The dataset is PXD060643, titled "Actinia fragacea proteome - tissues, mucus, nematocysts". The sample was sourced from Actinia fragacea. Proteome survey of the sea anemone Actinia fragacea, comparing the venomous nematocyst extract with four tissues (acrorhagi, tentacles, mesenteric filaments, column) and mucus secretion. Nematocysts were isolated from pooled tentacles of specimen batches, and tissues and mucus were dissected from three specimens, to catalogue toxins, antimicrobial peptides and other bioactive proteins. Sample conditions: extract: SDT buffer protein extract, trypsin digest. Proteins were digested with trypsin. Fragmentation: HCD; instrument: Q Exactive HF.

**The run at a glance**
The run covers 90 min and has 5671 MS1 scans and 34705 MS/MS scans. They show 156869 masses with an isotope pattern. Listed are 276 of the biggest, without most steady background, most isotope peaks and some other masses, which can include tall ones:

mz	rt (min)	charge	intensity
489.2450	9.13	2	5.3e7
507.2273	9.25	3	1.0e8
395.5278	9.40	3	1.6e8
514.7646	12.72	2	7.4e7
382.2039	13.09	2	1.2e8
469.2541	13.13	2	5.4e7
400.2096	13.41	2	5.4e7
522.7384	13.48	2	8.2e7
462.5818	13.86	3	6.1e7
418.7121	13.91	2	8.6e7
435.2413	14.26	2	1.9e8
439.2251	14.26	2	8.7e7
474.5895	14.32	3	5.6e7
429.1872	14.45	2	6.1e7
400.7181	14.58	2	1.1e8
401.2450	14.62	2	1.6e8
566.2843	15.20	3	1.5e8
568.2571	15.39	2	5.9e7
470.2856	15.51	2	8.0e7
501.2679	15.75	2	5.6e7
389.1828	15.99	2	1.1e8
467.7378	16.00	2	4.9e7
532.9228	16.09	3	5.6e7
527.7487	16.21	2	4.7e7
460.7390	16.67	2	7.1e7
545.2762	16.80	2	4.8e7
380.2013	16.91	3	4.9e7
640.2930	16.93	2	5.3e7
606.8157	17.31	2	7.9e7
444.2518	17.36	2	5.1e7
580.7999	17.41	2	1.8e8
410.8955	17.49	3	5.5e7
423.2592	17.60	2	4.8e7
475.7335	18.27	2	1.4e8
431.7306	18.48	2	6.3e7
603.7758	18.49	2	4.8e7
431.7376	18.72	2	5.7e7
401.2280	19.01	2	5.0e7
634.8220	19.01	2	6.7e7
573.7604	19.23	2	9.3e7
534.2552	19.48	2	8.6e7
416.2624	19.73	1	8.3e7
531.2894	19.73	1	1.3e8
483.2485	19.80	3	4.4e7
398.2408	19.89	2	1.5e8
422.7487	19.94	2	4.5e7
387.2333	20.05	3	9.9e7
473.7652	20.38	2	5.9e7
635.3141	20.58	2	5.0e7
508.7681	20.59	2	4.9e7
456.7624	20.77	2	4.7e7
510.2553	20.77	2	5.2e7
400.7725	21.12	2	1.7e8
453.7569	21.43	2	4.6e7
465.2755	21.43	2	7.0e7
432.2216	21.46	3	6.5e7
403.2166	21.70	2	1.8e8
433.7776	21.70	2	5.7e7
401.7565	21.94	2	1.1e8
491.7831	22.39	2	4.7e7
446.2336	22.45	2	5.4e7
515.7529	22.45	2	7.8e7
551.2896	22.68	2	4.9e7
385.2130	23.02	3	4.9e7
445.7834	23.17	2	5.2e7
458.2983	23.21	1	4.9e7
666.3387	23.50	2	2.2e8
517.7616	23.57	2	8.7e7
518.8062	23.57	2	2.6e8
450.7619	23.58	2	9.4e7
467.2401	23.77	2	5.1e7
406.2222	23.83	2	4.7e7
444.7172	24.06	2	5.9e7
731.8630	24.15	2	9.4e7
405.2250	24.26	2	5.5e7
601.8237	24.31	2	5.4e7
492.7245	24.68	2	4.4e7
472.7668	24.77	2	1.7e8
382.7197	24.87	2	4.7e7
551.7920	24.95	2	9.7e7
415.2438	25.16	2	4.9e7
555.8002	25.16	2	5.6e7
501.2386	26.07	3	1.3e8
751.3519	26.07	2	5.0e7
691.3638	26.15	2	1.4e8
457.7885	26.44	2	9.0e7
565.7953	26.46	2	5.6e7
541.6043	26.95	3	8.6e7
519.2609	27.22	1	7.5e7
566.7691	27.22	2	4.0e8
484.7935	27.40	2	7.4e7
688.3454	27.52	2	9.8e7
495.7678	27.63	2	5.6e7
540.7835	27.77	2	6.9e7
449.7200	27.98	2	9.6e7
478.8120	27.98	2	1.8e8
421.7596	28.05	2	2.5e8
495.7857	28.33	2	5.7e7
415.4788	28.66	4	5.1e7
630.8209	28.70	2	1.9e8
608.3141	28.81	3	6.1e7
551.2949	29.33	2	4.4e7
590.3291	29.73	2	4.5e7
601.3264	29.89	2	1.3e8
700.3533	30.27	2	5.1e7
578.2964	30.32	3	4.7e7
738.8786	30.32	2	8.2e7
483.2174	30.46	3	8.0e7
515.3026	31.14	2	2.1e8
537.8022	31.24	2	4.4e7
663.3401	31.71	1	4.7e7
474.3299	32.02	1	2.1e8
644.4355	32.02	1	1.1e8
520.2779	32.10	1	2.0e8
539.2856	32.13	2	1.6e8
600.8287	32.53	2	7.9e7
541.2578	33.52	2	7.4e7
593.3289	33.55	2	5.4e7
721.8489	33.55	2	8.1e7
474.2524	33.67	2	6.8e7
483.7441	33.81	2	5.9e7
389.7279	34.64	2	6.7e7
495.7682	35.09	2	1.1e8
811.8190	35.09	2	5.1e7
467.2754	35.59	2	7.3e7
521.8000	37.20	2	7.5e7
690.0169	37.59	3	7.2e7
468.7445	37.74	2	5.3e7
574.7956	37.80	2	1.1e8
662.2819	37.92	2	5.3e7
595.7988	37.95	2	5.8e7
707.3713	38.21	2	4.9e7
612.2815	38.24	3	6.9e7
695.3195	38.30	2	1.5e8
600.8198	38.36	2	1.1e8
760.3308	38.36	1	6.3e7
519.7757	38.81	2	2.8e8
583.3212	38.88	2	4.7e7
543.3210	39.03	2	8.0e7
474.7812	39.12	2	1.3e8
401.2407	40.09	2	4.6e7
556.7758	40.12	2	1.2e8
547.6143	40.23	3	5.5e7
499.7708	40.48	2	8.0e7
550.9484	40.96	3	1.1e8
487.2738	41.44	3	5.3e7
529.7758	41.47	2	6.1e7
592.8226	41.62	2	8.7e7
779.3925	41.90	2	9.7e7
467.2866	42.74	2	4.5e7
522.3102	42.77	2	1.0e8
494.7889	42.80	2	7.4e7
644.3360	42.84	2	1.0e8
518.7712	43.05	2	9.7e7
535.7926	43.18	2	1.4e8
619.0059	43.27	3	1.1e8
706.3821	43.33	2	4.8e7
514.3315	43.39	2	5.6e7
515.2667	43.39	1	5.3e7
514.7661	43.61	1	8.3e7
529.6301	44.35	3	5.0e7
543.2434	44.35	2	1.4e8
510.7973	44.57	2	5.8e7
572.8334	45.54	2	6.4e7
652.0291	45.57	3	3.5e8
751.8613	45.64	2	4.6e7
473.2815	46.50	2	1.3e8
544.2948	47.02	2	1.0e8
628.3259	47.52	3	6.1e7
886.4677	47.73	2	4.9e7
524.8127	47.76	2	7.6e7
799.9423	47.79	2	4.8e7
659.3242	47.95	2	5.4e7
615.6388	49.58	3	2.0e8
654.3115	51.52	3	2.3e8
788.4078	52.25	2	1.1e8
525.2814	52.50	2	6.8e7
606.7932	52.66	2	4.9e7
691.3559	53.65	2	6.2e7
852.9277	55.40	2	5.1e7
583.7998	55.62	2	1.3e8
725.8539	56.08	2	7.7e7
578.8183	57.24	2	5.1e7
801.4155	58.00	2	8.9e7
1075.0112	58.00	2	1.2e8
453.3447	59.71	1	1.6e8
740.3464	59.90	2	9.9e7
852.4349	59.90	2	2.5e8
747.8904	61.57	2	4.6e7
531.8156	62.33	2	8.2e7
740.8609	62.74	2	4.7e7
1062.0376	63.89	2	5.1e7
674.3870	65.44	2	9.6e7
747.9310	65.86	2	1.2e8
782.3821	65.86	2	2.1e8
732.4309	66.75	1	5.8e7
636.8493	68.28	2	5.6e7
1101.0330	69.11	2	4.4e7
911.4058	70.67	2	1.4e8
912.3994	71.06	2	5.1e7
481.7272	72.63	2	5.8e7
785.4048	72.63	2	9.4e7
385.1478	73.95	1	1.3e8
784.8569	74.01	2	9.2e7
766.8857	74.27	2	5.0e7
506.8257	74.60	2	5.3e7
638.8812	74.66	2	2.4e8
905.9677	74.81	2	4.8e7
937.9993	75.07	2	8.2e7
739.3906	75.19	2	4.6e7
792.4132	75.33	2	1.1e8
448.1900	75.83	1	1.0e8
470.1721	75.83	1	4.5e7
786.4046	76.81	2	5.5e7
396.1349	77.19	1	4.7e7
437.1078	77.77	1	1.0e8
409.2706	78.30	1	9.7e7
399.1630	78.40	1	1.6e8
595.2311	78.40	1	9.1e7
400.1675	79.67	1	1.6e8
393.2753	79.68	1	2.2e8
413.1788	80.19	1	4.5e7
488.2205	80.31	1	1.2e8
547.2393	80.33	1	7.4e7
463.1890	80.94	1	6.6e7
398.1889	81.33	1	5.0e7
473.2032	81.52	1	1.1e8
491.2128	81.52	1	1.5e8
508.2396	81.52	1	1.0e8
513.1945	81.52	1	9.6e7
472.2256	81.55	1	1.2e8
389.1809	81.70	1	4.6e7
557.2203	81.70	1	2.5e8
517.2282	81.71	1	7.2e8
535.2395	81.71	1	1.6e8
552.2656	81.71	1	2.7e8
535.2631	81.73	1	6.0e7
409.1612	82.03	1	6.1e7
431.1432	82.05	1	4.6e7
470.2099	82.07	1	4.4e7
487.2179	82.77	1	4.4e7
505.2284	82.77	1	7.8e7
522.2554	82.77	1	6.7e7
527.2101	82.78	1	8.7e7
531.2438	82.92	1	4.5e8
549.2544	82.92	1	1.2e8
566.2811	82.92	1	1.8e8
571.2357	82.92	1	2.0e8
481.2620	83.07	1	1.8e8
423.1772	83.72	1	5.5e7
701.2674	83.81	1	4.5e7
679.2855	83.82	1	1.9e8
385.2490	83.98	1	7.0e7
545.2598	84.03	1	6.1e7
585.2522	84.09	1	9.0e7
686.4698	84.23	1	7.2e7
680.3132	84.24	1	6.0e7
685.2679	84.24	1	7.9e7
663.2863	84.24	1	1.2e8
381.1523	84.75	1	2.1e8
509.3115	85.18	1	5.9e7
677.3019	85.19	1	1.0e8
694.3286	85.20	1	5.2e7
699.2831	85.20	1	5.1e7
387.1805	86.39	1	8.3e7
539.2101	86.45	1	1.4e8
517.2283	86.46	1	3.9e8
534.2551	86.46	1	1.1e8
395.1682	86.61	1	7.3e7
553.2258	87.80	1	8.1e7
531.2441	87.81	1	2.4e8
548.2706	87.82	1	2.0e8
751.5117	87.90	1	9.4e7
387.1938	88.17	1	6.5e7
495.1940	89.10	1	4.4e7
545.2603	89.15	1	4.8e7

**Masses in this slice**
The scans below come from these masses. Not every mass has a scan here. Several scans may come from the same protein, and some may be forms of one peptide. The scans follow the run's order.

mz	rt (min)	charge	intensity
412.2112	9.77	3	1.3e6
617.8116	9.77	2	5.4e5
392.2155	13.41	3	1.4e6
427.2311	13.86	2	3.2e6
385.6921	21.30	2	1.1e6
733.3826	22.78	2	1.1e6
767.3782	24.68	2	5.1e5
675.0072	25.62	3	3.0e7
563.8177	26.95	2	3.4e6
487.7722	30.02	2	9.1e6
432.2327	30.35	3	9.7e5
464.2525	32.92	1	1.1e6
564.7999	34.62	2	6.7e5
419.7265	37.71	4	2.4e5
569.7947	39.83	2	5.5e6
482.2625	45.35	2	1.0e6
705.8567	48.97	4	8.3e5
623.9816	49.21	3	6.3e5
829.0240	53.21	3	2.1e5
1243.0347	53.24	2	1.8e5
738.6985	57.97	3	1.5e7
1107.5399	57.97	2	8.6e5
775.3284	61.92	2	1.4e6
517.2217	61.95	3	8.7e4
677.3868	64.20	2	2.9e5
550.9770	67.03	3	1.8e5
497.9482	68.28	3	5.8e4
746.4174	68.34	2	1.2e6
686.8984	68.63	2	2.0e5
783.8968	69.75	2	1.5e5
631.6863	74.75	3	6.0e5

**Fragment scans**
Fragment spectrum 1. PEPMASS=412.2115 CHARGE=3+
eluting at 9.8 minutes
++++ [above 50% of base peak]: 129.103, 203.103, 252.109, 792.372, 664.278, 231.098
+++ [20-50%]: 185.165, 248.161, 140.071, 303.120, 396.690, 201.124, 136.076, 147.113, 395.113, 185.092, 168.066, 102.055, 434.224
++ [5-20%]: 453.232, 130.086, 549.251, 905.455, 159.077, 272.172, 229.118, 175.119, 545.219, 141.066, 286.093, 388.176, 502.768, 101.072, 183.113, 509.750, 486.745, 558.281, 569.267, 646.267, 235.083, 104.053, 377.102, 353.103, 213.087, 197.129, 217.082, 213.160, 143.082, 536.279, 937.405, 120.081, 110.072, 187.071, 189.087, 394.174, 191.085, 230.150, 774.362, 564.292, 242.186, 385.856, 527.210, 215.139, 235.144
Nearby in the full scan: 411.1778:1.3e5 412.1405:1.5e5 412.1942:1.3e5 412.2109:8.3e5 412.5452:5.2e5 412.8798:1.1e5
Top hit: TEVIKDDGETK
Assignment confidence: 0.99
Other candidates: n/a
Source protein: Microtubule-associated protein futsch-like isoform X1 (LOC116292168, A0A6P8HHH8, Actinia tenebrosa)
Annotated peaks: 102.055 = imm. E, 129.103 = y1-H2O+, 130.086 = y1-NH3+, 147.113 = y1+, 159.077 = internal GE-CO, 185.165 = internal VI-CO, 187.071 = internal GE, 201.124 = internal EV-CO, 203.103 = a2+, 213.087 = b2-H2O+, 213.160 = internal VI, 229.118 = internal EV, 230.150 = y2-H2O+, 231.098 = b2+, 242.186 = internal IK, 248.161 = y2+, 388.176 = y7-NH3++, 396.690 = y7++, 434.224 = y4+, 453.232 = y8++, 502.768 = y9++, 549.251 = y5+, 558.281 = y10-H2O++, 646.267 = y6-H2O+, 664.278 = y6+, 774.362 = y7-H2O+, 792.372 = y7+, 905.455 = y8+

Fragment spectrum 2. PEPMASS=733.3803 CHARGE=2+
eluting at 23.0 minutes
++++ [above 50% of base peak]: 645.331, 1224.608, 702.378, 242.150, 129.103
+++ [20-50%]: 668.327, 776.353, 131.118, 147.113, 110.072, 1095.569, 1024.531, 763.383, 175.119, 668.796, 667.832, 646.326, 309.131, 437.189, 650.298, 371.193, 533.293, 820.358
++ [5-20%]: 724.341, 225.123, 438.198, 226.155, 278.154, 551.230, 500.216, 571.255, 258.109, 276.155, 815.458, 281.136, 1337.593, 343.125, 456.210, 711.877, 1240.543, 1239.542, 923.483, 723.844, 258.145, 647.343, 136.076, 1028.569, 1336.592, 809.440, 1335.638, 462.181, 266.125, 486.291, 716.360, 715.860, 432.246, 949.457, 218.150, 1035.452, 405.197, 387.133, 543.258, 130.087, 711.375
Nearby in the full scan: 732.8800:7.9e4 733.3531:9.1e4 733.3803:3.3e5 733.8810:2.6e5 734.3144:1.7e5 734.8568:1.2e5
Top hit: IQEATNYLKEEK
Assignment confidence: 0.99
Other candidates: n/a
Source protein: MAR-binding filament-like protein 1 (LOC116293354, A0A6P8HLK6, Actinia tenebrosa)
Annotated peaks: 129.103 = y1-H2O+, 130.087 = y1-NH3+, 136.076 = imm. Y, 147.113 = y1+, 225.123 = b2-NH3+, 242.150 = b2+, 258.145 = y2-H2O+, 276.155 = y2+, 371.193 = b3+, 405.197 = y3+, 533.293 = y4+, 667.832 = y11-H2O++, 668.327 = y11-NH3++, 809.440 = y6+, 923.483 = y7+, 1024.531 = y8+, 1095.569 = y9+, 1224.608 = y10+, 1335.638 = y11-NH3+

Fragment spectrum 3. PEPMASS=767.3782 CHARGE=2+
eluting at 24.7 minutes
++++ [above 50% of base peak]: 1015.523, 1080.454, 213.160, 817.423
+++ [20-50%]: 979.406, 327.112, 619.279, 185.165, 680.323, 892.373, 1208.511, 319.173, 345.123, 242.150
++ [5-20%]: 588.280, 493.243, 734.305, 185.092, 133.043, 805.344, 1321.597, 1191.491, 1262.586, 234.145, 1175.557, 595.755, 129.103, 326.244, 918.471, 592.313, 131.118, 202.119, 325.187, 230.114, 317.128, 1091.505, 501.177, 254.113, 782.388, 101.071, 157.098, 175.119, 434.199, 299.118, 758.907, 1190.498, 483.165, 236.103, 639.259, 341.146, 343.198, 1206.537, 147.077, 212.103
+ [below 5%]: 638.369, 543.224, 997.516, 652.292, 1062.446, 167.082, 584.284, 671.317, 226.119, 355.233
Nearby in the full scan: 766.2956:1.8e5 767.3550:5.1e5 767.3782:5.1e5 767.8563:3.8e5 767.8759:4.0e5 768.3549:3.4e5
Top hit: VLLQTSSADGQDGSR
Assignment confidence: 0.99
Other candidates: n/a
Source protein: MAR-binding filament-like protein 1 (LOC116293354, A0A6P8HLK6, Actinia tenebrosa)
Annotated peaks: 101.071 = imm. Q, 175.119 = y1+, 185.165 = a2+, 202.119 = internal QT-CO, 212.103 = internal QT-H2O, 213.160 = b2+, 230.114 = internal QT, 242.150 = internal LQ, 319.173 = y3+, 325.187 = internal LQT-H2O, 326.244 = b3+, 343.198 = internal LQT, 355.233 = internal LLQ, 434.199 = y4+, 595.755 = y12-H2O++, 619.279 = y6+, 652.292 = y13-H2O++, 734.305 = y7+, 805.344 = y8+, 892.373 = y9+, 979.406 = y10+, 1062.446 = y11-H2O+, 1080.454 = y11+, 1190.498 = y12-H2O+, 1191.491 = y12-NH3+, 1208.511 = y12+, 1321.597 = y13+

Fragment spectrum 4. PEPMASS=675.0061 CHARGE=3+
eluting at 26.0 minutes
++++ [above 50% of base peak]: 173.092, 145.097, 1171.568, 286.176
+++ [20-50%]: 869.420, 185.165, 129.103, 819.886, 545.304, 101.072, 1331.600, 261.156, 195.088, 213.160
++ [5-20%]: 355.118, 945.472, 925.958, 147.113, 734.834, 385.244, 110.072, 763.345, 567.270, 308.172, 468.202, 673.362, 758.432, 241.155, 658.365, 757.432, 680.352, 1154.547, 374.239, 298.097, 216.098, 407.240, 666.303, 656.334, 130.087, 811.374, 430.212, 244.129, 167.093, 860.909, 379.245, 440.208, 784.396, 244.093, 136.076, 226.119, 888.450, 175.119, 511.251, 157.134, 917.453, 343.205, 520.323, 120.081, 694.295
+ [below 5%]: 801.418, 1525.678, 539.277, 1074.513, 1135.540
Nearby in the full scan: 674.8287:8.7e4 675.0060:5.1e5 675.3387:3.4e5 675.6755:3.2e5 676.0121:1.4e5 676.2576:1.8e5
Top hit: TAIVVGHC[Propionamide]PEGSQQGNLNK
Assignment confidence: 0.50
Other candidates: another sequence or form, 0.50
Source protein: Profilin (LOC116295971, A0A6P8HWP0, Actinia tenebrosa), if the peptide is right
Annotated peaks: 101.072 = imm. Q, 110.072 = imm. H, 129.103 = y1-H2O+, 130.087 = y1-NH3+, 145.097 = a2+, 147.113 = y1+, 167.093 = internal GH-CO, 173.092 = b2+, 185.165 = internal IV-CO, 195.088 = internal GH, 213.160 = internal IV, 216.098 = internal SQ, 244.129 = y2-NH3+, 261.156 = y2+, 286.176 = b3+, 374.239 = y3+, 385.244 = b4+, 468.202 = internal VGHC[Propionamide], 545.304 = y5+, 656.334 = y6-NH3+, 673.362 = y6+, 784.396 = y7-NH3+, 801.418 = y7+, 811.374 = y15-NH3++, 819.886 = y15++, 860.909 = y16-NH3++, 869.420 = y16++, 888.450 = y8+, 917.453 = y17-NH3++, 925.958 = y17++, 945.472 = y9+, 1074.513 = y10+, 1154.547 = y11-NH3+, 1171.568 = y11+

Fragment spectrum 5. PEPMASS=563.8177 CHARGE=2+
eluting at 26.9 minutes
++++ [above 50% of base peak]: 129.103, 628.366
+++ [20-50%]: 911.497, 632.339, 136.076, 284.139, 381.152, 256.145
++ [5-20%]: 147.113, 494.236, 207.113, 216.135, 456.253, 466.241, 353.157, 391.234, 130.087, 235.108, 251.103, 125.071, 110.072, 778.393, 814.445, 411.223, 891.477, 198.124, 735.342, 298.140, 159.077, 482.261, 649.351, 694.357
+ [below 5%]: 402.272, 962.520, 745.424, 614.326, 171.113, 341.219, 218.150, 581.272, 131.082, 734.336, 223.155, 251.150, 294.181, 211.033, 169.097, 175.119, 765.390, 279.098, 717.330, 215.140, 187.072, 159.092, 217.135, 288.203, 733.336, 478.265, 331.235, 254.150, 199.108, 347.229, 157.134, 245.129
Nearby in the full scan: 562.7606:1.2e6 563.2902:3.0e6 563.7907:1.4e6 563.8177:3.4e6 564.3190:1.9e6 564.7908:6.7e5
Top hit: SKPWPEALAK
Assignment confidence: 0.99
Other candidates: n/a
Source protein: Angiotensin-converting enzyme (LOC116302489, A0A6P8IMP8, Actinia tenebrosa)
Annotated peaks: 129.103 = y1-H2O+, 130.087 = y1-NH3+, 147.113 = y1+, 159.092 = imm. W, 198.124 = b2-H2O+, 199.108 = b2-NH3+, 216.135 = b2+, 217.135 = b2+ iso1, 218.150 = y2+, 298.140 = internal PEA, 331.235 = y3+, 402.272 = y4+, 411.223 = internal PEAL, 456.253 = y8++, 482.261 = internal PEALA, 581.272 = internal PWPEA, 628.366 = y6+, 694.357 = internal PWPEAL, 778.393 = b7-H2O+, 814.445 = y7+, 891.477 = b8-H2O+, 911.497 = y8+

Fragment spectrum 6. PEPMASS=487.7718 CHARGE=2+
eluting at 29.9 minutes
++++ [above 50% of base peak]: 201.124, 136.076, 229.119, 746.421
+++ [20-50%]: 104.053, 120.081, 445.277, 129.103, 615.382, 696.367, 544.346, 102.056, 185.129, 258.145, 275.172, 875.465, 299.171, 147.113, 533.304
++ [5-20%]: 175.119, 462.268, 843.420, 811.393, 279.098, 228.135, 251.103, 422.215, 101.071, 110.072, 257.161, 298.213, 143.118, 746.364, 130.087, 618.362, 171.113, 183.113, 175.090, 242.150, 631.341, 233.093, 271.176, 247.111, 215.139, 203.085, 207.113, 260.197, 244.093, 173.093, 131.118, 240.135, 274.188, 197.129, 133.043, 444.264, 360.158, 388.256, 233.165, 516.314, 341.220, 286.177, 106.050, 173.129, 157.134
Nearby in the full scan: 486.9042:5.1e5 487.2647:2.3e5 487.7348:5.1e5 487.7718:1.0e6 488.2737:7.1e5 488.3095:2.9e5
Top hit: VEMAVGLQK
Assignment confidence: 0.99
Other candidates: n/a
Source protein: 60S ribosomal protein L36 (LOC116291596, A0A6P8HDY7, Actinia tenebrosa)
Annotated peaks: 101.071 = imm. Q, 102.056 = imm. E, 104.053 = imm. M, 129.103 = y1-H2O+, 130.087 = y1-NH3+, 143.118 = internal AV-CO, 147.113 = y1+, 171.113 = internal AV, 175.090 = internal MA-CO, 201.124 = a2+, 203.085 = internal MA, 228.135 = internal AVG, 229.119 = b2+, 242.150 = internal LQ, 257.161 = y2-H2O+, 258.145 = y2-NH3+, 275.172 = y2+, 299.171 = internal GLQ, 341.220 = internal AVGL, 360.158 = b3+, 388.256 = y3+, 445.277 = y4+, 544.346 = y5+, 615.382 = y6+, 746.421 = y7+, 875.465 = y8+

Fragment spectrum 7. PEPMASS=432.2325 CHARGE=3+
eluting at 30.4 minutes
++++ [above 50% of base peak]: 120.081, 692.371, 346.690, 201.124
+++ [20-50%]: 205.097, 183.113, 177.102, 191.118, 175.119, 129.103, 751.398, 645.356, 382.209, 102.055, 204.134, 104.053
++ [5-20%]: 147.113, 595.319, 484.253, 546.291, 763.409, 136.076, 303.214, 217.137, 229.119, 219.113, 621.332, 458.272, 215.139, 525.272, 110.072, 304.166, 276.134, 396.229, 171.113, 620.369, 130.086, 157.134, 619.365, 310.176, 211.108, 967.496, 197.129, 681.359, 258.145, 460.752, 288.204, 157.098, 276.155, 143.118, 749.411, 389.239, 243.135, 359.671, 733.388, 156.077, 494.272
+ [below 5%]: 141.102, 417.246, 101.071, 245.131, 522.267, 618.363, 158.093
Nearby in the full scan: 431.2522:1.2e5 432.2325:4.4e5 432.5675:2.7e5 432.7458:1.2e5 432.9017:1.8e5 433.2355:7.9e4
Top hit: EVVGFAPYEKR
Assignment confidence: 0.99
Other candidates: n/a
Source protein: 60S ribosomal protein L36 (LOC116291596, A0A6P8HDY7, Actinia tenebrosa)
Annotated peaks: 102.055 = a1+, 120.081 = imm. F, 129.103 = internal VG-CO, 136.076 = imm. Y, 157.098 = internal VG, 158.093 = y1-NH3+, 175.119 = y1+, 177.102 = internal GF-CO, 191.118 = internal FA-CO, 201.124 = a2+, 205.097 = internal GF, 211.108 = b2-H2O+, 219.113 = internal FA, 229.119 = b2+, 258.145 = internal EK, 276.134 = internal GFA, 303.214 = y2+, 304.166 = internal VGF, 310.176 = b3-H2O+, 346.690 = y5++, 382.209 = y6++, 484.253 = y8++, 525.272 = y9-NH3++, 595.319 = y4+, 692.371 = y5+, 763.409 = y6+, 967.496 = y8+

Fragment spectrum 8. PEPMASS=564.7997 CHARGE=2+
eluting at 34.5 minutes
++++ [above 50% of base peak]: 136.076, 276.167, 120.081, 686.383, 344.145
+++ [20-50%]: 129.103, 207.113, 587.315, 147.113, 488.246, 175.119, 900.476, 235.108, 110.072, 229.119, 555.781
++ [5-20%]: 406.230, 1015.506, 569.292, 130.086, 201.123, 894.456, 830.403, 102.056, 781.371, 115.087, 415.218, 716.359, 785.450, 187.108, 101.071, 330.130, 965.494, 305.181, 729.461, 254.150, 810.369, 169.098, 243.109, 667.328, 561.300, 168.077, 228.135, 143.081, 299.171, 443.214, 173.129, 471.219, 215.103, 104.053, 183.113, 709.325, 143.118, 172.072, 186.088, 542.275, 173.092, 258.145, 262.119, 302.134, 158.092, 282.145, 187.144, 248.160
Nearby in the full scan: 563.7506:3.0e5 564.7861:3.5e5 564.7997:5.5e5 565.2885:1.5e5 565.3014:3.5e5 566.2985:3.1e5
Top hit: IDDVVVPDTR
Assignment confidence: 0.99
Other candidates: n/a
Source protein: Titin-like (LOC116304391, A0A6P8ISM0, Actinia tenebrosa)
Annotated peaks: 158.092 = y1-NH3+, 175.119 = y1+, 201.123 = a2+, 229.119 = b2+, 276.167 = y2+, 330.130 = internal DDV, 344.145 = b3+, 415.218 = a4+, 443.214 = b4+, 471.219 = y4-NH3+, 488.246 = y4+, 587.315 = y5+, 686.383 = y6+, 785.450 = y7+, 900.476 = y8+, 1015.506 = y9+

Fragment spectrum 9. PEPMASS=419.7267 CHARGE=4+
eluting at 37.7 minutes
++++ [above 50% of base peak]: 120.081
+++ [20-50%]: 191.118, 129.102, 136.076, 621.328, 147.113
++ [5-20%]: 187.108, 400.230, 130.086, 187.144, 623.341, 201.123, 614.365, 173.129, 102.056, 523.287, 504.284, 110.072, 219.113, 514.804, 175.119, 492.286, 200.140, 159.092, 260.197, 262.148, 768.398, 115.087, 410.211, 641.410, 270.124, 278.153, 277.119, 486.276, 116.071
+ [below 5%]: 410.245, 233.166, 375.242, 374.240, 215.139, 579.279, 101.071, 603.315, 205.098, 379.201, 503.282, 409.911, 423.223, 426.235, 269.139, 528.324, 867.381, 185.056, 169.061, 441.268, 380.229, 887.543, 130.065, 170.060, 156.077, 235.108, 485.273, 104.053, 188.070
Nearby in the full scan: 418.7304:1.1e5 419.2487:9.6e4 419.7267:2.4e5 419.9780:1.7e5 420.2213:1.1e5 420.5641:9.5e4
Top hit: AFDDPDKFVLKPQR
Assignment confidence: 0.90
Other candidates: n/a
Source protein: Glutathione synthetase (LOC116300109, A0A6P8IDZ1, Actinia tenebrosa)
Annotated peaks: 101.071 = imm. Q, 120.081 = imm. F, 175.119 = y1+, 191.118 = a2+, 219.113 = b2+, 375.242 = internal KFV, 400.230 = y3+, 409.911 = y10+++, 410.245 = y10+++ iso1, 528.324 = y4+, 614.365 = y10++, 641.410 = y5+, 887.543 = y7+

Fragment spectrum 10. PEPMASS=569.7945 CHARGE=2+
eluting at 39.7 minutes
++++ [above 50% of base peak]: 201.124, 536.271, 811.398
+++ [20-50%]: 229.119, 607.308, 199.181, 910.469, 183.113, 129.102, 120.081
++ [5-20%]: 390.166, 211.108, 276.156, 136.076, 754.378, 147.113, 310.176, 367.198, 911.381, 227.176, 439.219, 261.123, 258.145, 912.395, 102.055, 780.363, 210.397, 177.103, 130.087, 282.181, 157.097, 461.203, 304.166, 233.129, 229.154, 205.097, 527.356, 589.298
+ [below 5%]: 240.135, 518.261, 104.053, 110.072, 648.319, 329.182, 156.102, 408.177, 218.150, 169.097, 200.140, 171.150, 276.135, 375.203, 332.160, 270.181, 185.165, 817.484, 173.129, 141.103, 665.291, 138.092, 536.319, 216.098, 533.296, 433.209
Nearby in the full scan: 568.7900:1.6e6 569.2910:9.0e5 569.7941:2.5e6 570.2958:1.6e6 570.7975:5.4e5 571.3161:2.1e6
Against scan 7, the neutral mass is about 156.10 Da lighter. The peaks in common include that scan's b2+. Moved by the same mass: that scan's y2+ to 147.113 (y1+ here), y4+ to 439.219 (y3+ here), y5+ to 536.271 (y4+ here), y6+ to 607.308 (y5+ here), y8+ to 811.398 (y7+ here).
Top hit: EVVGFAPYEK
Assignment confidence: 0.99
Other candidates: n/a
Source protein: 60S ribosomal protein L36 (LOC116291596, A0A6P8HDY7, Actinia tenebrosa)
Annotated peaks: 102.055 = a1+, 120.081 = imm. F, 129.102 = y1-H2O+, 130.087 = y1-NH3+, 136.076 = imm. Y, 141.103 = internal AP-CO, 147.113 = y1+, 157.097 = internal VG, 169.097 = internal AP, 177.103 = internal GF-CO, 201.124 = a2+, 205.097 = internal GF, 211.108 = b2-H2O+, 229.119 = b2+, 233.129 = internal PY-CO, 258.145 = y2-H2O+, 261.123 = internal PY, 276.135 = internal GFA, 276.156 = y2+, 304.166 = internal VGF, 310.176 = b3-H2O+, 332.160 = internal APY, 367.198 = b4-H2O+, 375.203 = internal VGFA, 390.166 = internal PYE, 439.219 = y3+, 461.203 = internal APYE, 518.261 = y4-H2O+, 536.271 = y4+, 589.298 = y5-H2O+, 607.308 = y5+, 754.378 = y6+, 811.398 = y7+, 910.469 = y8+

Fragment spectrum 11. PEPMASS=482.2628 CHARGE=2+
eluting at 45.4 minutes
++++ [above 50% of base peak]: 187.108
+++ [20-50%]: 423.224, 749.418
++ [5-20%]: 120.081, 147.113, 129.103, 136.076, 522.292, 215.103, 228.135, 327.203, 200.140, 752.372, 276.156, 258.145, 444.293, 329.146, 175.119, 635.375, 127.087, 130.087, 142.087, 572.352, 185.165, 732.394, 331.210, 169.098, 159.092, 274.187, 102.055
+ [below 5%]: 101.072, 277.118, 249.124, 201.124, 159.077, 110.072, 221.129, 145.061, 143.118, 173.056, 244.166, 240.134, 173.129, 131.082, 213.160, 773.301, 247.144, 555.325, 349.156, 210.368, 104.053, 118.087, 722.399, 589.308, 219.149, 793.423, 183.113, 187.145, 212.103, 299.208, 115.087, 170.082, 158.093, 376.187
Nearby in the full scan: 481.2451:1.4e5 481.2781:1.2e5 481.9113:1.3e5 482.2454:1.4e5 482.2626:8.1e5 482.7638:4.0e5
Top hit: DVNLVFEK
Assignment confidence: 0.99
Other candidates: n/a
Source protein: Titin-like (LOC116304391, A0A6P8ISM0, Actinia tenebrosa)
Annotated peaks: 102.055 = imm. E, 120.081 = imm. F, 129.103 = y1-H2O+, 130.087 = y1-NH3+, 147.113 = y1+, 185.165 = internal LV-CO, 187.108 = a2+, 200.140 = internal NL-CO, 213.160 = internal LV, 215.103 = b2+, 219.149 = internal VF-CO, 228.135 = internal NL, 247.144 = internal VF, 249.124 = internal FE-CO, 258.145 = y2-H2O+, 276.156 = y2+, 277.118 = internal FE, 327.203 = internal VNL, 329.146 = b3+, 376.187 = internal VFE, 423.224 = y3+, 522.292 = y4+, 635.375 = y5+, 732.394 = y6-NH3+, 749.418 = y6+

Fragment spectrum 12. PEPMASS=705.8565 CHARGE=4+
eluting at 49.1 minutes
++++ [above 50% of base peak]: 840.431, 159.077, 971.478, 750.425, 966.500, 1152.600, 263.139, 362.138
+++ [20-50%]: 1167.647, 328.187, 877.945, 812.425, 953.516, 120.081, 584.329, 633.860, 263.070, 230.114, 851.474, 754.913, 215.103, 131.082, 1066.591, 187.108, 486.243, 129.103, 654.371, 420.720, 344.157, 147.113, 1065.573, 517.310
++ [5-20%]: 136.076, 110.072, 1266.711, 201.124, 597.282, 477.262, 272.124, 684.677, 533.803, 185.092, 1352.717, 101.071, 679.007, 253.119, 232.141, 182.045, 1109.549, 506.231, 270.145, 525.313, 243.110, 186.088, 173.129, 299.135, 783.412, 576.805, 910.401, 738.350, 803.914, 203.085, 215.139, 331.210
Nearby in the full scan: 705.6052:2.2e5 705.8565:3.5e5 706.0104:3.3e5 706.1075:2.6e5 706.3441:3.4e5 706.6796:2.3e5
Top hit: TGANPGFHEAVGDTLSLSVDTPQHLQK at M+1
Assignment confidence: 0.90
Other candidates: n/a
Source protein: Angiotensin-converting enzyme (LOC116302489, A0A6P8IMP8, Actinia tenebrosa)
Annotated peaks: 101.071 = imm. Q, 110.072 = imm. H, 120.081 = imm. F, 129.103 = y1-H2O+, 131.082 = a2+, 147.113 = y1+, 159.077 = b2+, 230.114 = b3+, 243.110 = internal GAN, 272.124 = internal VGD, 344.157 = b4+, 525.313 = y4+, 576.805 = y10++, 750.425 = y6+, 851.474 = y7+, 966.500 = y8+, 1065.573 = y9+, 1152.600 = y10+, 1352.717 = y12+

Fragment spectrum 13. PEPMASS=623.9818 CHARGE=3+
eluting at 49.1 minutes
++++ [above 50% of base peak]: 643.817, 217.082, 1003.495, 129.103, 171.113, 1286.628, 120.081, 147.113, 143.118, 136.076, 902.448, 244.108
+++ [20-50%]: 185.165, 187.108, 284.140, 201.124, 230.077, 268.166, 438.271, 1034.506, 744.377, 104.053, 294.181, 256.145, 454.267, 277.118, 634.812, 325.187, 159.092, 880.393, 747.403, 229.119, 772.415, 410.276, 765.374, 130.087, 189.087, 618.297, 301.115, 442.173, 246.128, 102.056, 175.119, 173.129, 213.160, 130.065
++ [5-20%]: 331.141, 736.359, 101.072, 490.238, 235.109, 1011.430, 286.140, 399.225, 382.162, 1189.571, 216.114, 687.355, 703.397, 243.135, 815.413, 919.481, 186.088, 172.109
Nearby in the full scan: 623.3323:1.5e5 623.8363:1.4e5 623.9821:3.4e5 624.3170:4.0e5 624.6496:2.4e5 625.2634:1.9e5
Top hit: IGLDGGAPWTSAGHANAFK
Assignment confidence: 0.99
Other candidates: n/a
Source protein: Profilin (LOC116295971, A0A6P8HWP0, Actinia tenebrosa)
Annotated peaks: 120.081 = imm. F, 129.103 = y1-H2O+, 130.087 = y1-NH3+, 143.118 = a2+, 147.113 = y1+, 159.092 = imm. W, 171.113 = b2+, 186.088 = internal GGA, 230.077 = internal DGG, 286.140 = internal GLD, 294.181 = y2+, 301.115 = internal DGGA, 399.225 = b4+, 618.297 = precursor-NH3+++, 634.812 = y12-H2O++, 643.817 = y12++, 687.355 = y6+, 736.359 = y15++, 744.377 = y7+, 815.413 = y8+, 902.448 = y9+, 1003.495 = y10+, 1189.571 = y11+, 1286.628 = y12+

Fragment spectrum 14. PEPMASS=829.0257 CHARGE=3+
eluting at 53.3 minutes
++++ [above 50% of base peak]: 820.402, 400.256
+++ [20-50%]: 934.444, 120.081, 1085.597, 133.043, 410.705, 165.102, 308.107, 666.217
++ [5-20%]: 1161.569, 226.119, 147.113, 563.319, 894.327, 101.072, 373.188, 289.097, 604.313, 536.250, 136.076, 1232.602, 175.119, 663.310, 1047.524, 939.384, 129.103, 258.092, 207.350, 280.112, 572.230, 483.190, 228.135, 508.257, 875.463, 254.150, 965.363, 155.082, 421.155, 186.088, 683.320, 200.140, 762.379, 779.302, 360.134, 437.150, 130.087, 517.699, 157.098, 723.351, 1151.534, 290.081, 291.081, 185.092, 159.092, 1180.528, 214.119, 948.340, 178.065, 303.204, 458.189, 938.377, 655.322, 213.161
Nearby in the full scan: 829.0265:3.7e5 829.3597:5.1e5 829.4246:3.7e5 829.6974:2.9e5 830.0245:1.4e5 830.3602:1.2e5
Top hit: FC[Carbamidomethyl]ENDLDAC[Carbamidomethyl]QANLNPC[Carbamidomethyl]YPGVK
Assignment confidence: 0.99
Other candidates: n/a
Source protein: Mucin-like protein (LOC116303581, A0A6P8IQ32, Actinia tenebrosa)
Annotated peaks: 101.072 = imm. Q, 120.081 = imm. F, 129.103 = y1-H2O+, 130.087 = y1-NH3+, 133.043 = imm. C(cam), 136.076 = imm. Y, 147.113 = y1+, 155.082 = internal PG, 157.098 = internal GV, 186.088 = internal AN, 200.140 = internal NL-CO, 228.135 = internal NL, 254.150 = internal PGV, 258.092 = internal PC[Carbamidomethyl], 280.112 = a2+, 289.097 = internal C[Carbamidomethyl]Q, 290.081 = internal C[Carbamidomethyl]E, 303.204 = y3+, 308.107 = b2+, 360.134 = internal AC[Carbamidomethyl]Q, 400.256 = y4+, 410.705 = y7++, 421.155 = internal PC[Carbamidomethyl]Y, 437.150 = b3+, 458.189 = internal NDLD, 563.319 = y5+, 666.217 = b5+, 723.351 = y6+, 779.302 = b6+, 820.402 = y7+, 894.327 = b7+, 934.444 = y8+, 948.340 = b8-NH3+, 965.363 = b8+, 1047.524 = y9+, 1161.569 = y10+, 1232.602 = y11+

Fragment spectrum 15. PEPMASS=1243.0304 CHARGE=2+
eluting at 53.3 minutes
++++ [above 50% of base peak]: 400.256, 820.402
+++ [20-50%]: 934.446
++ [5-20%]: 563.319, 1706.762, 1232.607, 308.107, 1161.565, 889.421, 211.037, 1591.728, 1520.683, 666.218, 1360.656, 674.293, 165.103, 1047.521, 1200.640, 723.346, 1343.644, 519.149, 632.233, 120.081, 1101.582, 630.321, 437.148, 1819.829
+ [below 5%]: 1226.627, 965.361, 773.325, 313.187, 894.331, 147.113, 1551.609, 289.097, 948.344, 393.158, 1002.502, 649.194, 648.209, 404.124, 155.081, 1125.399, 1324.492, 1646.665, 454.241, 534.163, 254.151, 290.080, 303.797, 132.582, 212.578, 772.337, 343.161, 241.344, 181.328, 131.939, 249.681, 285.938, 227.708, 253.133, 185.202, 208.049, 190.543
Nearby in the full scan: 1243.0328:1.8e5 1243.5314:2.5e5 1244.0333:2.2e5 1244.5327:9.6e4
Same neutral mass as scan 14, in a different charge state and at about the same time. Shared peaks include scan 14's y4+, y5+, y6+, y7+, y8+, y9+, y10+ and y11+.
Top hit: FC[Carbamidomethyl]ENDLDAC[Carbamidomethyl]QANLNPC[Carbamidomethyl]YPGVK
Assignment confidence: 0.99
Other candidates: n/a
Source protein: Mucin-like protein (LOC116303581, A0A6P8IQ32, Actinia tenebrosa)
Annotated peaks: 120.081 = imm. F, 147.113 = y1+, 155.081 = internal PG, 254.151 = internal PGV, 289.097 = internal C[Carbamidomethyl]Q, 290.080 = internal C[Carbamidomethyl]E, 308.107 = b2+, 343.161 = internal NDL, 400.256 = y4+, 404.124 = internal C[Carbamidomethyl]EN, 437.148 = b3+, 519.149 = internal C[Carbamidomethyl]END, 534.163 = b4-NH3+, 563.319 = y5+, 648.209 = b5-H2O+, 649.194 = b5-NH3+, 666.218 = b5+, 674.293 = internal PC[Carbamidomethyl]YPGV, 723.346 = y6+, 820.402 = y7+, 894.331 = b7+, 934.446 = y8+, 948.344 = b8-NH3+, 965.361 = b8+, 1047.521 = y9+, 1125.399 = b9+, 1161.565 = y10+, 1232.607 = y11+, 1324.492 = b11+, 1343.644 = y12-NH3+, 1360.656 = y12+, 1520.683 = y13+, 1551.609 = b13+, 1591.728 = y14+, 1706.762 = y15+, 1819.829 = y16+

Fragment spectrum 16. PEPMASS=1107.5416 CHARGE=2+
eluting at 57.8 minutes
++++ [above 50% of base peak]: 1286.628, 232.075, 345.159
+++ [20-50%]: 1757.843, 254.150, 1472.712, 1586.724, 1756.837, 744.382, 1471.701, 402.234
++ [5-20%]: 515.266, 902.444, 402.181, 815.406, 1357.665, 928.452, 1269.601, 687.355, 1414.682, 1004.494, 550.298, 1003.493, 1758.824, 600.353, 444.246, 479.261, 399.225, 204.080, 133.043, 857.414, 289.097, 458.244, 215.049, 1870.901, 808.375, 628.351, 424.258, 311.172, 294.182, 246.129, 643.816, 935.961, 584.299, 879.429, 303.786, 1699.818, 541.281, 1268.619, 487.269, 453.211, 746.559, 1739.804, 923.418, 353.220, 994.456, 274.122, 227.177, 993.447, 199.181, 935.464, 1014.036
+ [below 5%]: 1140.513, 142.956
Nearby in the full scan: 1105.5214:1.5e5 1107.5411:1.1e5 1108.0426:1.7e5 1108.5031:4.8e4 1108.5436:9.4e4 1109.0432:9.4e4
Compared with scan 13, this peptide measures about 344.15 Da heavier. Shared peaks include scan 13's y2+, y6+, y7+, y8+, y9+, y10+, y12+ and y12++. Moved by the same mass: scan 13's b2+ to 515.266 (b5+ here).
Top hit: AC[Carbamidomethyl]IIGLDGGAPWTSAGHANAFK
Assignment confidence: 0.99
Other candidates: n/a
Source protein: Profilin (LOC116295971, A0A6P8HWP0, Actinia tenebrosa)
Annotated peaks: 133.043 = imm. C(cam), 199.181 = internal II-CO, 204.080 = a2+, 227.177 = internal II, 232.075 = b2+, 246.129 = internal C[Carbamidomethyl]I-CO, 274.122 = internal C[Carbamidomethyl]I, 294.182 = y2+, 345.159 = b3+, 399.225 = internal IGLD, 458.244 = b4+, 479.261 = y4+, 487.269 = a5+, 515.266 = b5+, 550.298 = y5+, 600.353 = a6+, 628.351 = b6+, 643.816 = y12++, 687.355 = y6+, 744.382 = y7+, 815.406 = y8+, 857.414 = b9+, 902.444 = y9+, 928.452 = b10+, 935.464 = y19++, 935.961 = y19++ iso1, 1003.493 = y10+, 1004.494 = y10+ iso1, 1268.619 = y12-H2O+, 1269.601 = y12-NH3+, 1286.628 = y12+, 1357.665 = y13+, 1414.682 = y14+, 1471.701 = y15+, 1472.712 = y15+ iso1, 1586.724 = y16+, 1699.818 = y17+, 1739.804 = y18-NH3+, 1756.837 = y18+, 1757.843 = y18+ iso1

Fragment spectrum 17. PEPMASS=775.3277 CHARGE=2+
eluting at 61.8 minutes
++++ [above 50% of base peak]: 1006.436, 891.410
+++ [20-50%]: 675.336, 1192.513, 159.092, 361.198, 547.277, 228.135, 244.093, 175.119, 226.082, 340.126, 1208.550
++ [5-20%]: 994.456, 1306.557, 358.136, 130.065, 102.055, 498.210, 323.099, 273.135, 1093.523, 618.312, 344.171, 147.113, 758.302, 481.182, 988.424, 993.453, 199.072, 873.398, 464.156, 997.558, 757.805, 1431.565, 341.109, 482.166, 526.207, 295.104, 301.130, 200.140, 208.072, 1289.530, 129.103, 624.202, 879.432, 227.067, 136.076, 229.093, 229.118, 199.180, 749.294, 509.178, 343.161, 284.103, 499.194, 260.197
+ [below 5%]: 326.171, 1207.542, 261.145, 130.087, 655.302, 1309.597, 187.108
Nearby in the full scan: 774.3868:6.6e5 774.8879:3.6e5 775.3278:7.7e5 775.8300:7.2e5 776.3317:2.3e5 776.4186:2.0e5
Top hit: ENNWDDTGAWWR
Assignment confidence: 0.99
Other candidates: n/a
Source protein: Angiotensin-converting enzyme (LOC116302489, A0A6P8IMP8, Actinia tenebrosa)
Annotated peaks: 102.055 = a1+, 159.092 = imm. W, 175.119 = y1+, 226.082 = b2-H2O+, 227.067 = b2-NH3+, 229.093 = internal NN, 244.093 = b2+, 273.135 = internal NW-CO, 301.130 = internal NW, 340.126 = b3-H2O+, 341.109 = b3-NH3+, 344.171 = y2-NH3+, 358.136 = b3+, 361.198 = y2+, 526.207 = b4-H2O+, 547.277 = y3+, 618.312 = y4+, 675.336 = y5+, 873.398 = y7-H2O+, 891.410 = y7+, 988.424 = y8-H2O+, 1006.436 = y8+, 1192.513 = y9+, 1289.530 = y10-NH3+, 1306.557 = y10+

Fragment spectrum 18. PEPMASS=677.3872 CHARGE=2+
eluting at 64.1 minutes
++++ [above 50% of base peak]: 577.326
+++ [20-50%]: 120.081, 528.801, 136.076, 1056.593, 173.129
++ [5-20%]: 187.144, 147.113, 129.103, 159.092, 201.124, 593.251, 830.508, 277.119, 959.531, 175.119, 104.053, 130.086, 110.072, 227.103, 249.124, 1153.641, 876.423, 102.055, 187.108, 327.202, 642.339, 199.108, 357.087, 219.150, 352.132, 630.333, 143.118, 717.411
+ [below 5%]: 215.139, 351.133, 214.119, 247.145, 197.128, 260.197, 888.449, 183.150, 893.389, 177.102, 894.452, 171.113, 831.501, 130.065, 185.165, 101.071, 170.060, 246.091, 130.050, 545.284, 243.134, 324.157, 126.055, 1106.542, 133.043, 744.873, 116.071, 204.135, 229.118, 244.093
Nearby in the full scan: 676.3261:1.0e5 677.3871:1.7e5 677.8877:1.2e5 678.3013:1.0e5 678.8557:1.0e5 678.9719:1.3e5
Top hit: SLPPEIGELTGLK
Assignment confidence: 0.99
Other candidates: n/a
Source protein: Leucine-rich repeat-containing protein 57-like (LOC116286551, A0A6P8H953, Actinia tenebrosa)
Annotated peaks: 102.055 = imm. E, 129.103 = y1-H2O+, 130.086 = y1-NH3+, 143.118 = internal IG-CO, 147.113 = y1+, 171.113 = internal IG, 173.129 = a2+, 187.144 = internal LT-CO, 197.128 = internal LT-H2O, 199.108 = internal PE-CO, 201.124 = b2+, 215.139 = internal LT, 227.103 = internal PE, 243.134 = internal EI, 260.197 = y2+, 324.157 = internal PPE, 528.801 = y10++, 577.326 = y11++, 717.411 = y7+, 830.508 = y8+, 959.531 = y9+, 1056.593 = y10+, 1153.641 = y11+

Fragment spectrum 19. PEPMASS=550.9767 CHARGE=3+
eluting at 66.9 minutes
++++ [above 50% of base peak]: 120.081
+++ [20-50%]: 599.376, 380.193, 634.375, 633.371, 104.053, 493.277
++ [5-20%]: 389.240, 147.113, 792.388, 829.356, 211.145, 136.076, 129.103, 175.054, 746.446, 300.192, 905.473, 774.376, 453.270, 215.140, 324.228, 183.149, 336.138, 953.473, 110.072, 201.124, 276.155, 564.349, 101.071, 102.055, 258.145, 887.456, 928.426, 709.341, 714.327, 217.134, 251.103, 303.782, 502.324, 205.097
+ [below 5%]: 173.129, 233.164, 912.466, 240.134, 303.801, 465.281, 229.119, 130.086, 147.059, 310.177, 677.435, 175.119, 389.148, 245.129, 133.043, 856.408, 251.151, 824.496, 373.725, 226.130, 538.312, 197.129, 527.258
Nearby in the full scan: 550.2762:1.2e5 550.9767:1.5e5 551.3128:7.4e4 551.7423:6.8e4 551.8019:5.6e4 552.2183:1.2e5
Top hit: LEHIPDSLFPILEK
Assignment confidence: 0.99
Other candidates: n/a
Source protein: Uncharacterized protein LOC116290211 (LOC116290211, A0A6P8H9E5, Actinia tenebrosa)
Annotated peaks: 102.055 = imm. E, 110.072 = imm. H, 120.081 = imm. F, 129.103 = y1-H2O+, 130.086 = y1-NH3+, 147.113 = y1+, 173.129 = internal SL-CO, 183.149 = internal IP-CO, 201.124 = internal SL, 211.145 = internal IP, 215.140 = a2+, 217.134 = internal FP-CO, 245.129 = internal FP, 251.151 = internal HI, 258.145 = y2-H2O+, 276.155 = y2+, 300.192 = y5++, 324.228 = internal PIL, 373.725 = y6++, 380.193 = b3+, 389.240 = y3+, 453.270 = internal PILE, 465.281 = a4+, 493.277 = b4+, 502.324 = y4+, 599.376 = y5+, 746.446 = y6+, 774.376 = b7-H2O+, 792.388 = b7+, 887.456 = b8-H2O+, 905.473 = b8+

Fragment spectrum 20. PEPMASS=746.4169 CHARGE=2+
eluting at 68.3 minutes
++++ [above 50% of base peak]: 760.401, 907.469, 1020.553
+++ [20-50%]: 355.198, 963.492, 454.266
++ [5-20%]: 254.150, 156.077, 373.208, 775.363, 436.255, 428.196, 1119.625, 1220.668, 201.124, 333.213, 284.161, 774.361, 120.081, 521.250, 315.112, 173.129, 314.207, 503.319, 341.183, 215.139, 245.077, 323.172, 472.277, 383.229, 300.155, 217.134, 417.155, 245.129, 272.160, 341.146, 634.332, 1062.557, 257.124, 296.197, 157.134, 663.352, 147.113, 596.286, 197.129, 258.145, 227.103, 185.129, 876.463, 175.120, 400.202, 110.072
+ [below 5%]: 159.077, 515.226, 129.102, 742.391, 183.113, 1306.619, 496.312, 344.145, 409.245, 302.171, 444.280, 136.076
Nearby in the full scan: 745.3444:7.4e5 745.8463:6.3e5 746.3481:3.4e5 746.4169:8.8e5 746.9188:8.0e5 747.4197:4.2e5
Top hit: ASITVLFPC[Carbamidomethyl]GISVK
Assignment confidence: 0.99
Other candidates: n/a
Source protein: Mucin-like protein (LOC116303581, A0A6P8IQ32, Actinia tenebrosa)
Annotated peaks: 120.081 = imm. F, 129.102 = y1-H2O+, 147.113 = y1+, 159.077 = b2+, 173.129 = internal SI-CO, 183.113 = internal SI-H2O, 197.129 = internal IT-H2O, 201.124 = internal SI, 215.139 = internal IT, 217.134 = internal FP-CO, 245.129 = internal FP, 254.150 = b3-H2O+, 258.145 = internal GIS, 272.160 = b3+, 284.161 = internal SIT-H2O, 296.197 = internal ITV-H2O, 302.171 = internal SIT, 314.207 = internal ITV, 315.112 = internal PC[Carbamidomethyl]G, 333.213 = y3+, 355.198 = b4-H2O+, 373.208 = b4+, 428.196 = internal PC[Carbamidomethyl]GI, 444.280 = a5+, 454.266 = b5-H2O+, 472.277 = b5+, 503.319 = y5+, 515.226 = internal PC[Carbamidomethyl]GIS, 663.352 = y6+, 742.391 = y7-H2O+, 760.401 = y7+, 907.469 = y8+, 1020.553 = y9+, 1119.625 = y10+, 1220.668 = y11+

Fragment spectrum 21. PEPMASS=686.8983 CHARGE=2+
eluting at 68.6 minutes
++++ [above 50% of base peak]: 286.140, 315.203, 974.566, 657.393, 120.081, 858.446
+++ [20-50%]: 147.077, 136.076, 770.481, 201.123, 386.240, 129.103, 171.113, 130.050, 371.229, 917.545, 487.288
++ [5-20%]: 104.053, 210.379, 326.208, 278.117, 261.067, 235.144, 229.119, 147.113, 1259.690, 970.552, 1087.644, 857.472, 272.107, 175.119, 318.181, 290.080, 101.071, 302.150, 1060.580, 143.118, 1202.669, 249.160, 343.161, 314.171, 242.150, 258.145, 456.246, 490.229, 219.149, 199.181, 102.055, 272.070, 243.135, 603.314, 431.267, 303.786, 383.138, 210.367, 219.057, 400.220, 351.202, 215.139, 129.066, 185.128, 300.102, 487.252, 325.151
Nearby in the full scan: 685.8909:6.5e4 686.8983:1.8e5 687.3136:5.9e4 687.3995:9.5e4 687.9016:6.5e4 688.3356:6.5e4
Top hit: LGDLGFLGITAPAK
Assignment confidence: 0.99
Other candidates: n/a
Source protein: Isovaleryl-CoA dehydrogenase, mitochondrial (LOC116296749, A0A6P8HZ27, Actinia tenebrosa)
Annotated peaks: 120.081 = imm. F, 129.103 = y1-H2O+, 143.118 = a2+, 147.113 = y1+, 171.113 = b2+, 201.123 = y2-NH3+, 215.139 = internal IT, 229.119 = internal DL, 258.145 = a3+, 286.140 = b3+, 315.203 = y3+, 318.181 = internal LGF, 343.161 = internal GDLG, 386.240 = y4+, 431.267 = internal LGFL, 456.246 = b5+, 487.288 = y5+, 603.314 = b6+, 657.393 = y7+, 770.481 = y8+, 917.545 = y9+, 974.566 = y10+, 1087.644 = y11+, 1202.669 = y12+, 1259.690 = y13+

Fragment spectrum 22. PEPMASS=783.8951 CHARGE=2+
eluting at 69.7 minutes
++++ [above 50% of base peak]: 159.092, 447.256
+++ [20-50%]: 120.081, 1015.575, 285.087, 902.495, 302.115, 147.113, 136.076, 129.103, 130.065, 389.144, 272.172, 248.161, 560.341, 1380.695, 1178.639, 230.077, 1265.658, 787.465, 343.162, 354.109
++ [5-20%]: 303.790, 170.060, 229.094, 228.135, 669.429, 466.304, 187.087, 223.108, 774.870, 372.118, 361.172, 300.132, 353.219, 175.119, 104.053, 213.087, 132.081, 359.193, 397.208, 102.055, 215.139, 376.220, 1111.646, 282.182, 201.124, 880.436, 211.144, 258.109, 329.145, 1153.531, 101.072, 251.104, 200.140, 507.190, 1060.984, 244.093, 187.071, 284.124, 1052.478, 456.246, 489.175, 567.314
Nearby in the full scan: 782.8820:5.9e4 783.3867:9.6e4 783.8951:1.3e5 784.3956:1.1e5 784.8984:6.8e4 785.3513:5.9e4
Top hit: WDSYIDNLIAQTK
Assignment confidence: 0.99
Other candidates: n/a
Source protein: Profilin (LOC116295971, A0A6P8HWP0, Actinia tenebrosa)
Annotated peaks: 101.072 = imm. Q, 129.103 = y1-H2O+, 136.076 = imm. Y, 147.113 = y1+, 159.092 = imm. W, 200.140 = internal NL-CO, 223.108 = internal SY-CO, 228.135 = internal NL, 230.077 = internal DN, 248.161 = y2+, 251.104 = internal SY, 302.115 = b2+, 343.162 = internal IDN, 359.193 = y3-NH3+, 376.220 = y3+, 389.144 = b3+, 447.256 = y4+, 456.246 = internal IDNL, 560.341 = y5+, 787.465 = y7+, 902.495 = y8+, 1015.575 = y9+, 1178.639 = y10+, 1265.658 = y11+, 1380.695 = y12+

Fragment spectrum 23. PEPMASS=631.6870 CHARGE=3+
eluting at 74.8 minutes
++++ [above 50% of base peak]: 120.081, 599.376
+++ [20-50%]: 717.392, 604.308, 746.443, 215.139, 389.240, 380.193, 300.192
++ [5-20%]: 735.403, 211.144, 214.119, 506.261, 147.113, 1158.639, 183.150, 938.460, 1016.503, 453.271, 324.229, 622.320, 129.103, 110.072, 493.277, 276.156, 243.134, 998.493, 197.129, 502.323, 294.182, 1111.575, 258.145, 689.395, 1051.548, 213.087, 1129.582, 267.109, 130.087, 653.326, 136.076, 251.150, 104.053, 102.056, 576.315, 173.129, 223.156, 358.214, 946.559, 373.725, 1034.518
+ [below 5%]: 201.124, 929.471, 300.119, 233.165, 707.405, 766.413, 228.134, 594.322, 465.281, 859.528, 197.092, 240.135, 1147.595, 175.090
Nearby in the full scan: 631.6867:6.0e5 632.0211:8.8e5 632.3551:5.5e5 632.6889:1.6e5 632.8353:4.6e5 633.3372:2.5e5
Relative to scan 19, this peptide measures about 242.13 Da heavier. Recurring here: scan 19's y1+, y2+, y3+, y4+, y5+, y5++, y6+ and y6++. Moved by the same mass: scan 19's b3+ to 622.320 (b5+ here), b4+ to 735.403 (b6+ here), b7+ to 1034.518 (b9+ here), b8+ to 1147.595 (b10+ here).
Top hit: ELLEHIPDSLFPILEK
Assignment confidence: 0.98
Other candidates: n/a
Source protein: Uncharacterized protein LOC116290211 (LOC116290211, A0A6P8H9E5, Actinia tenebrosa)
Annotated peaks: 102.056 = a1+, 110.072 = imm. H, 120.081 = imm. F, 129.103 = y1-H2O+, 130.087 = y1-NH3+, 147.113 = y1+, 173.129 = internal SL-CO, 183.150 = internal IP-CO, 201.124 = internal SL, 211.144 = internal IP, 213.087 = internal PD, 215.139 = a2+, 223.156 = internal HI-CO, 243.134 = b2+, 251.150 = internal HI, 258.145 = y2-H2O+, 267.109 = internal EH, 276.156 = y2+, 300.119 = internal PDS, 300.192 = y5++, 324.229 = internal PIL, 358.214 = internal LFP, 373.725 = y6++, 380.193 = internal LEH, 389.240 = y3+, 453.271 = internal PILE, 493.277 = internal LLEH, 502.323 = y4+, 594.322 = a5+, 599.376 = y5+, 604.308 = b5-H2O+, 622.320 = b5+, 707.405 = a6+, 717.392 = b6-H2O+, 735.403 = b6+, 746.443 = y6+, 859.528 = y7+, 929.471 = b8-H2O+, 946.559 = y8+, 1016.503 = b9-H2O+, 1034.518 = b9+, 1129.582 = b10-H2O+, 1147.595 = b10+, 1158.639 = y10+

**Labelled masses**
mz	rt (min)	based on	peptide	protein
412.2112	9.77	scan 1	TEVIKDDGETK	Microtubule-associated protein futsch-like isoform X1 (A0A6P8HHH8)
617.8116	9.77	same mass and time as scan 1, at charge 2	TEVIKDDGETK	Microtubule-associated protein futsch-like isoform X1 (A0A6P8HHH8)
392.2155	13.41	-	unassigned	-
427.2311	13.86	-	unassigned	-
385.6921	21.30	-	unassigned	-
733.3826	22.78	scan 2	IQEATNYLKEEK	MAR-binding filament-like protein 1 (A0A6P8HLK6)
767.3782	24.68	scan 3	VLLQTSSADGQDGSR	MAR-binding filament-like protein 1 (A0A6P8HLK6)
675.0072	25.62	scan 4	TAIVVGHC[Propionamide]PEGSQQGNLNK (uncertain)	Profilin (A0A6P8HWP0), if the peptide is right
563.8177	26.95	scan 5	SKPWPEALAK	Angiotensin-converting enzyme (A0A6P8IMP8)
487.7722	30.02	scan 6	VEMAVGLQK	60S ribosomal protein L36 (A0A6P8HDY7)
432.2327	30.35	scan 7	EVVGFAPYEKR	60S ribosomal protein L36 (A0A6P8HDY7)
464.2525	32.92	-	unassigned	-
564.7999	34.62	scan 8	IDDVVVPDTR	Titin-like (A0A6P8ISM0)
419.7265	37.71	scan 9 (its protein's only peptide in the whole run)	AFDDPDKFVLKPQR	Glutathione synthetase (A0A6P8IDZ1) (rests on one peptide)
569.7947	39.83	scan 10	EVVGFAPYEK	60S ribosomal protein L36 (A0A6P8HDY7)
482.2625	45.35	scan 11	DVNLVFEK	Titin-like (A0A6P8ISM0)
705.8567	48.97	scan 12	TGANPGFHEAVGDTLSLSVDTPQHLQK at M+1	Angiotensin-converting enzyme (A0A6P8IMP8)
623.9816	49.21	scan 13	IGLDGGAPWTSAGHANAFK	Profilin (A0A6P8HWP0)
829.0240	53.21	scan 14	FC[Carbamidomethyl]ENDLDAC[Carbamidomethyl]QANLNPC[Carbamidomethyl]YPGVK	Mucin-like protein (A0A6P8IQ32)
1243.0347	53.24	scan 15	FC[Carbamidomethyl]ENDLDAC[Carbamidomethyl]QANLNPC[Carbamidomethyl]YPGVK	Mucin-like protein (A0A6P8IQ32)
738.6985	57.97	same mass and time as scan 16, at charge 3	AC[Carbamidomethyl]IIGLDGGAPWTSAGHANAFK	Profilin (A0A6P8HWP0)
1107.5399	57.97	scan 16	AC[Carbamidomethyl]IIGLDGGAPWTSAGHANAFK	Profilin (A0A6P8HWP0)
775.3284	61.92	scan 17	ENNWDDTGAWWR	Angiotensin-converting enzyme (A0A6P8IMP8)
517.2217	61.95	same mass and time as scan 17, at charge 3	ENNWDDTGAWWR	Angiotensin-converting enzyme (A0A6P8IMP8)
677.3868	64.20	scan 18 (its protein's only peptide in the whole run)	SLPPEIGELTGLK	Leucine-rich repeat-containing protein 57-like (A0A6P8H953) (rests on one peptide)
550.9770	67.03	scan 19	LEHIPDSLFPILEK	Uncharacterized protein LOC116290211 (A0A6P8H9E5)
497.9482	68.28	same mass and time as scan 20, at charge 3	ASITVLFPC[Carbamidomethyl]GISVK	Mucin-like protein (A0A6P8IQ32)
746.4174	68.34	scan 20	ASITVLFPC[Carbamidomethyl]GISVK	Mucin-like protein (A0A6P8IQ32)
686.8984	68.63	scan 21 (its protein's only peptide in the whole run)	LGDLGFLGITAPAK	Isovaleryl-CoA dehydrogenase, mitochondrial (A0A6P8HZ27) (rests on one peptide)
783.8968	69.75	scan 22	WDSYIDNLIAQTK	Profilin (A0A6P8HWP0)
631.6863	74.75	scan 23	ELLEHIPDSLFPILEK	Uncharacterized protein LOC116290211 (A0A6P8H9E5)

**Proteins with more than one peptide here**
- Scans 2 and 3: 2 peptides of MAR-binding filament-like protein 1 (LOC116293354, A0A6P8HLK6, Actinia tenebrosa). These scans cover residues 182-193 and 215-229 of its 271 residues.
- Scans 5, 12 and 17: 3 peptides of Angiotensin-converting enzyme (LOC116302489, A0A6P8IMP8, Actinia tenebrosa). These scans cover residues 221-232, 411-437 and 579-588 of its 660 residues.
- Scans 6, 7 and 10: 3 peptides of 60S ribosomal protein L36 (LOC116291596, A0A6P8HDY7, Actinia tenebrosa). These scans cover residues 5-13 and 46-56 of its 102 residues.
- Scans 8 and 11: 2 peptides of Titin-like (LOC116304391, A0A6P8ISM0, Actinia tenebrosa). These scans cover residues 1112-1121 and 1271-1278 of its 1627 residues.
- Scans 13, 16 and 22: 3 peptides of Profilin (LOC116295971, A0A6P8HWP0, Actinia tenebrosa). These scans cover residues 3-15 and 26-47 of its 140 residues. Scan 4 may belong here too.
- Scans 14, 15 and 20: 2 peptides of Mucin-like protein (LOC116303581, A0A6P8IQ32, Actinia tenebrosa). These scans cover residues 1408-1421 and 1698-1718 of its 2259 residues.
- Scans 19 and 23: 2 peptides of Uncharacterized protein LOC116290211 (LOC116290211, A0A6P8H9E5, Actinia tenebrosa). These scans cover residues 55-70 of its 132 residues.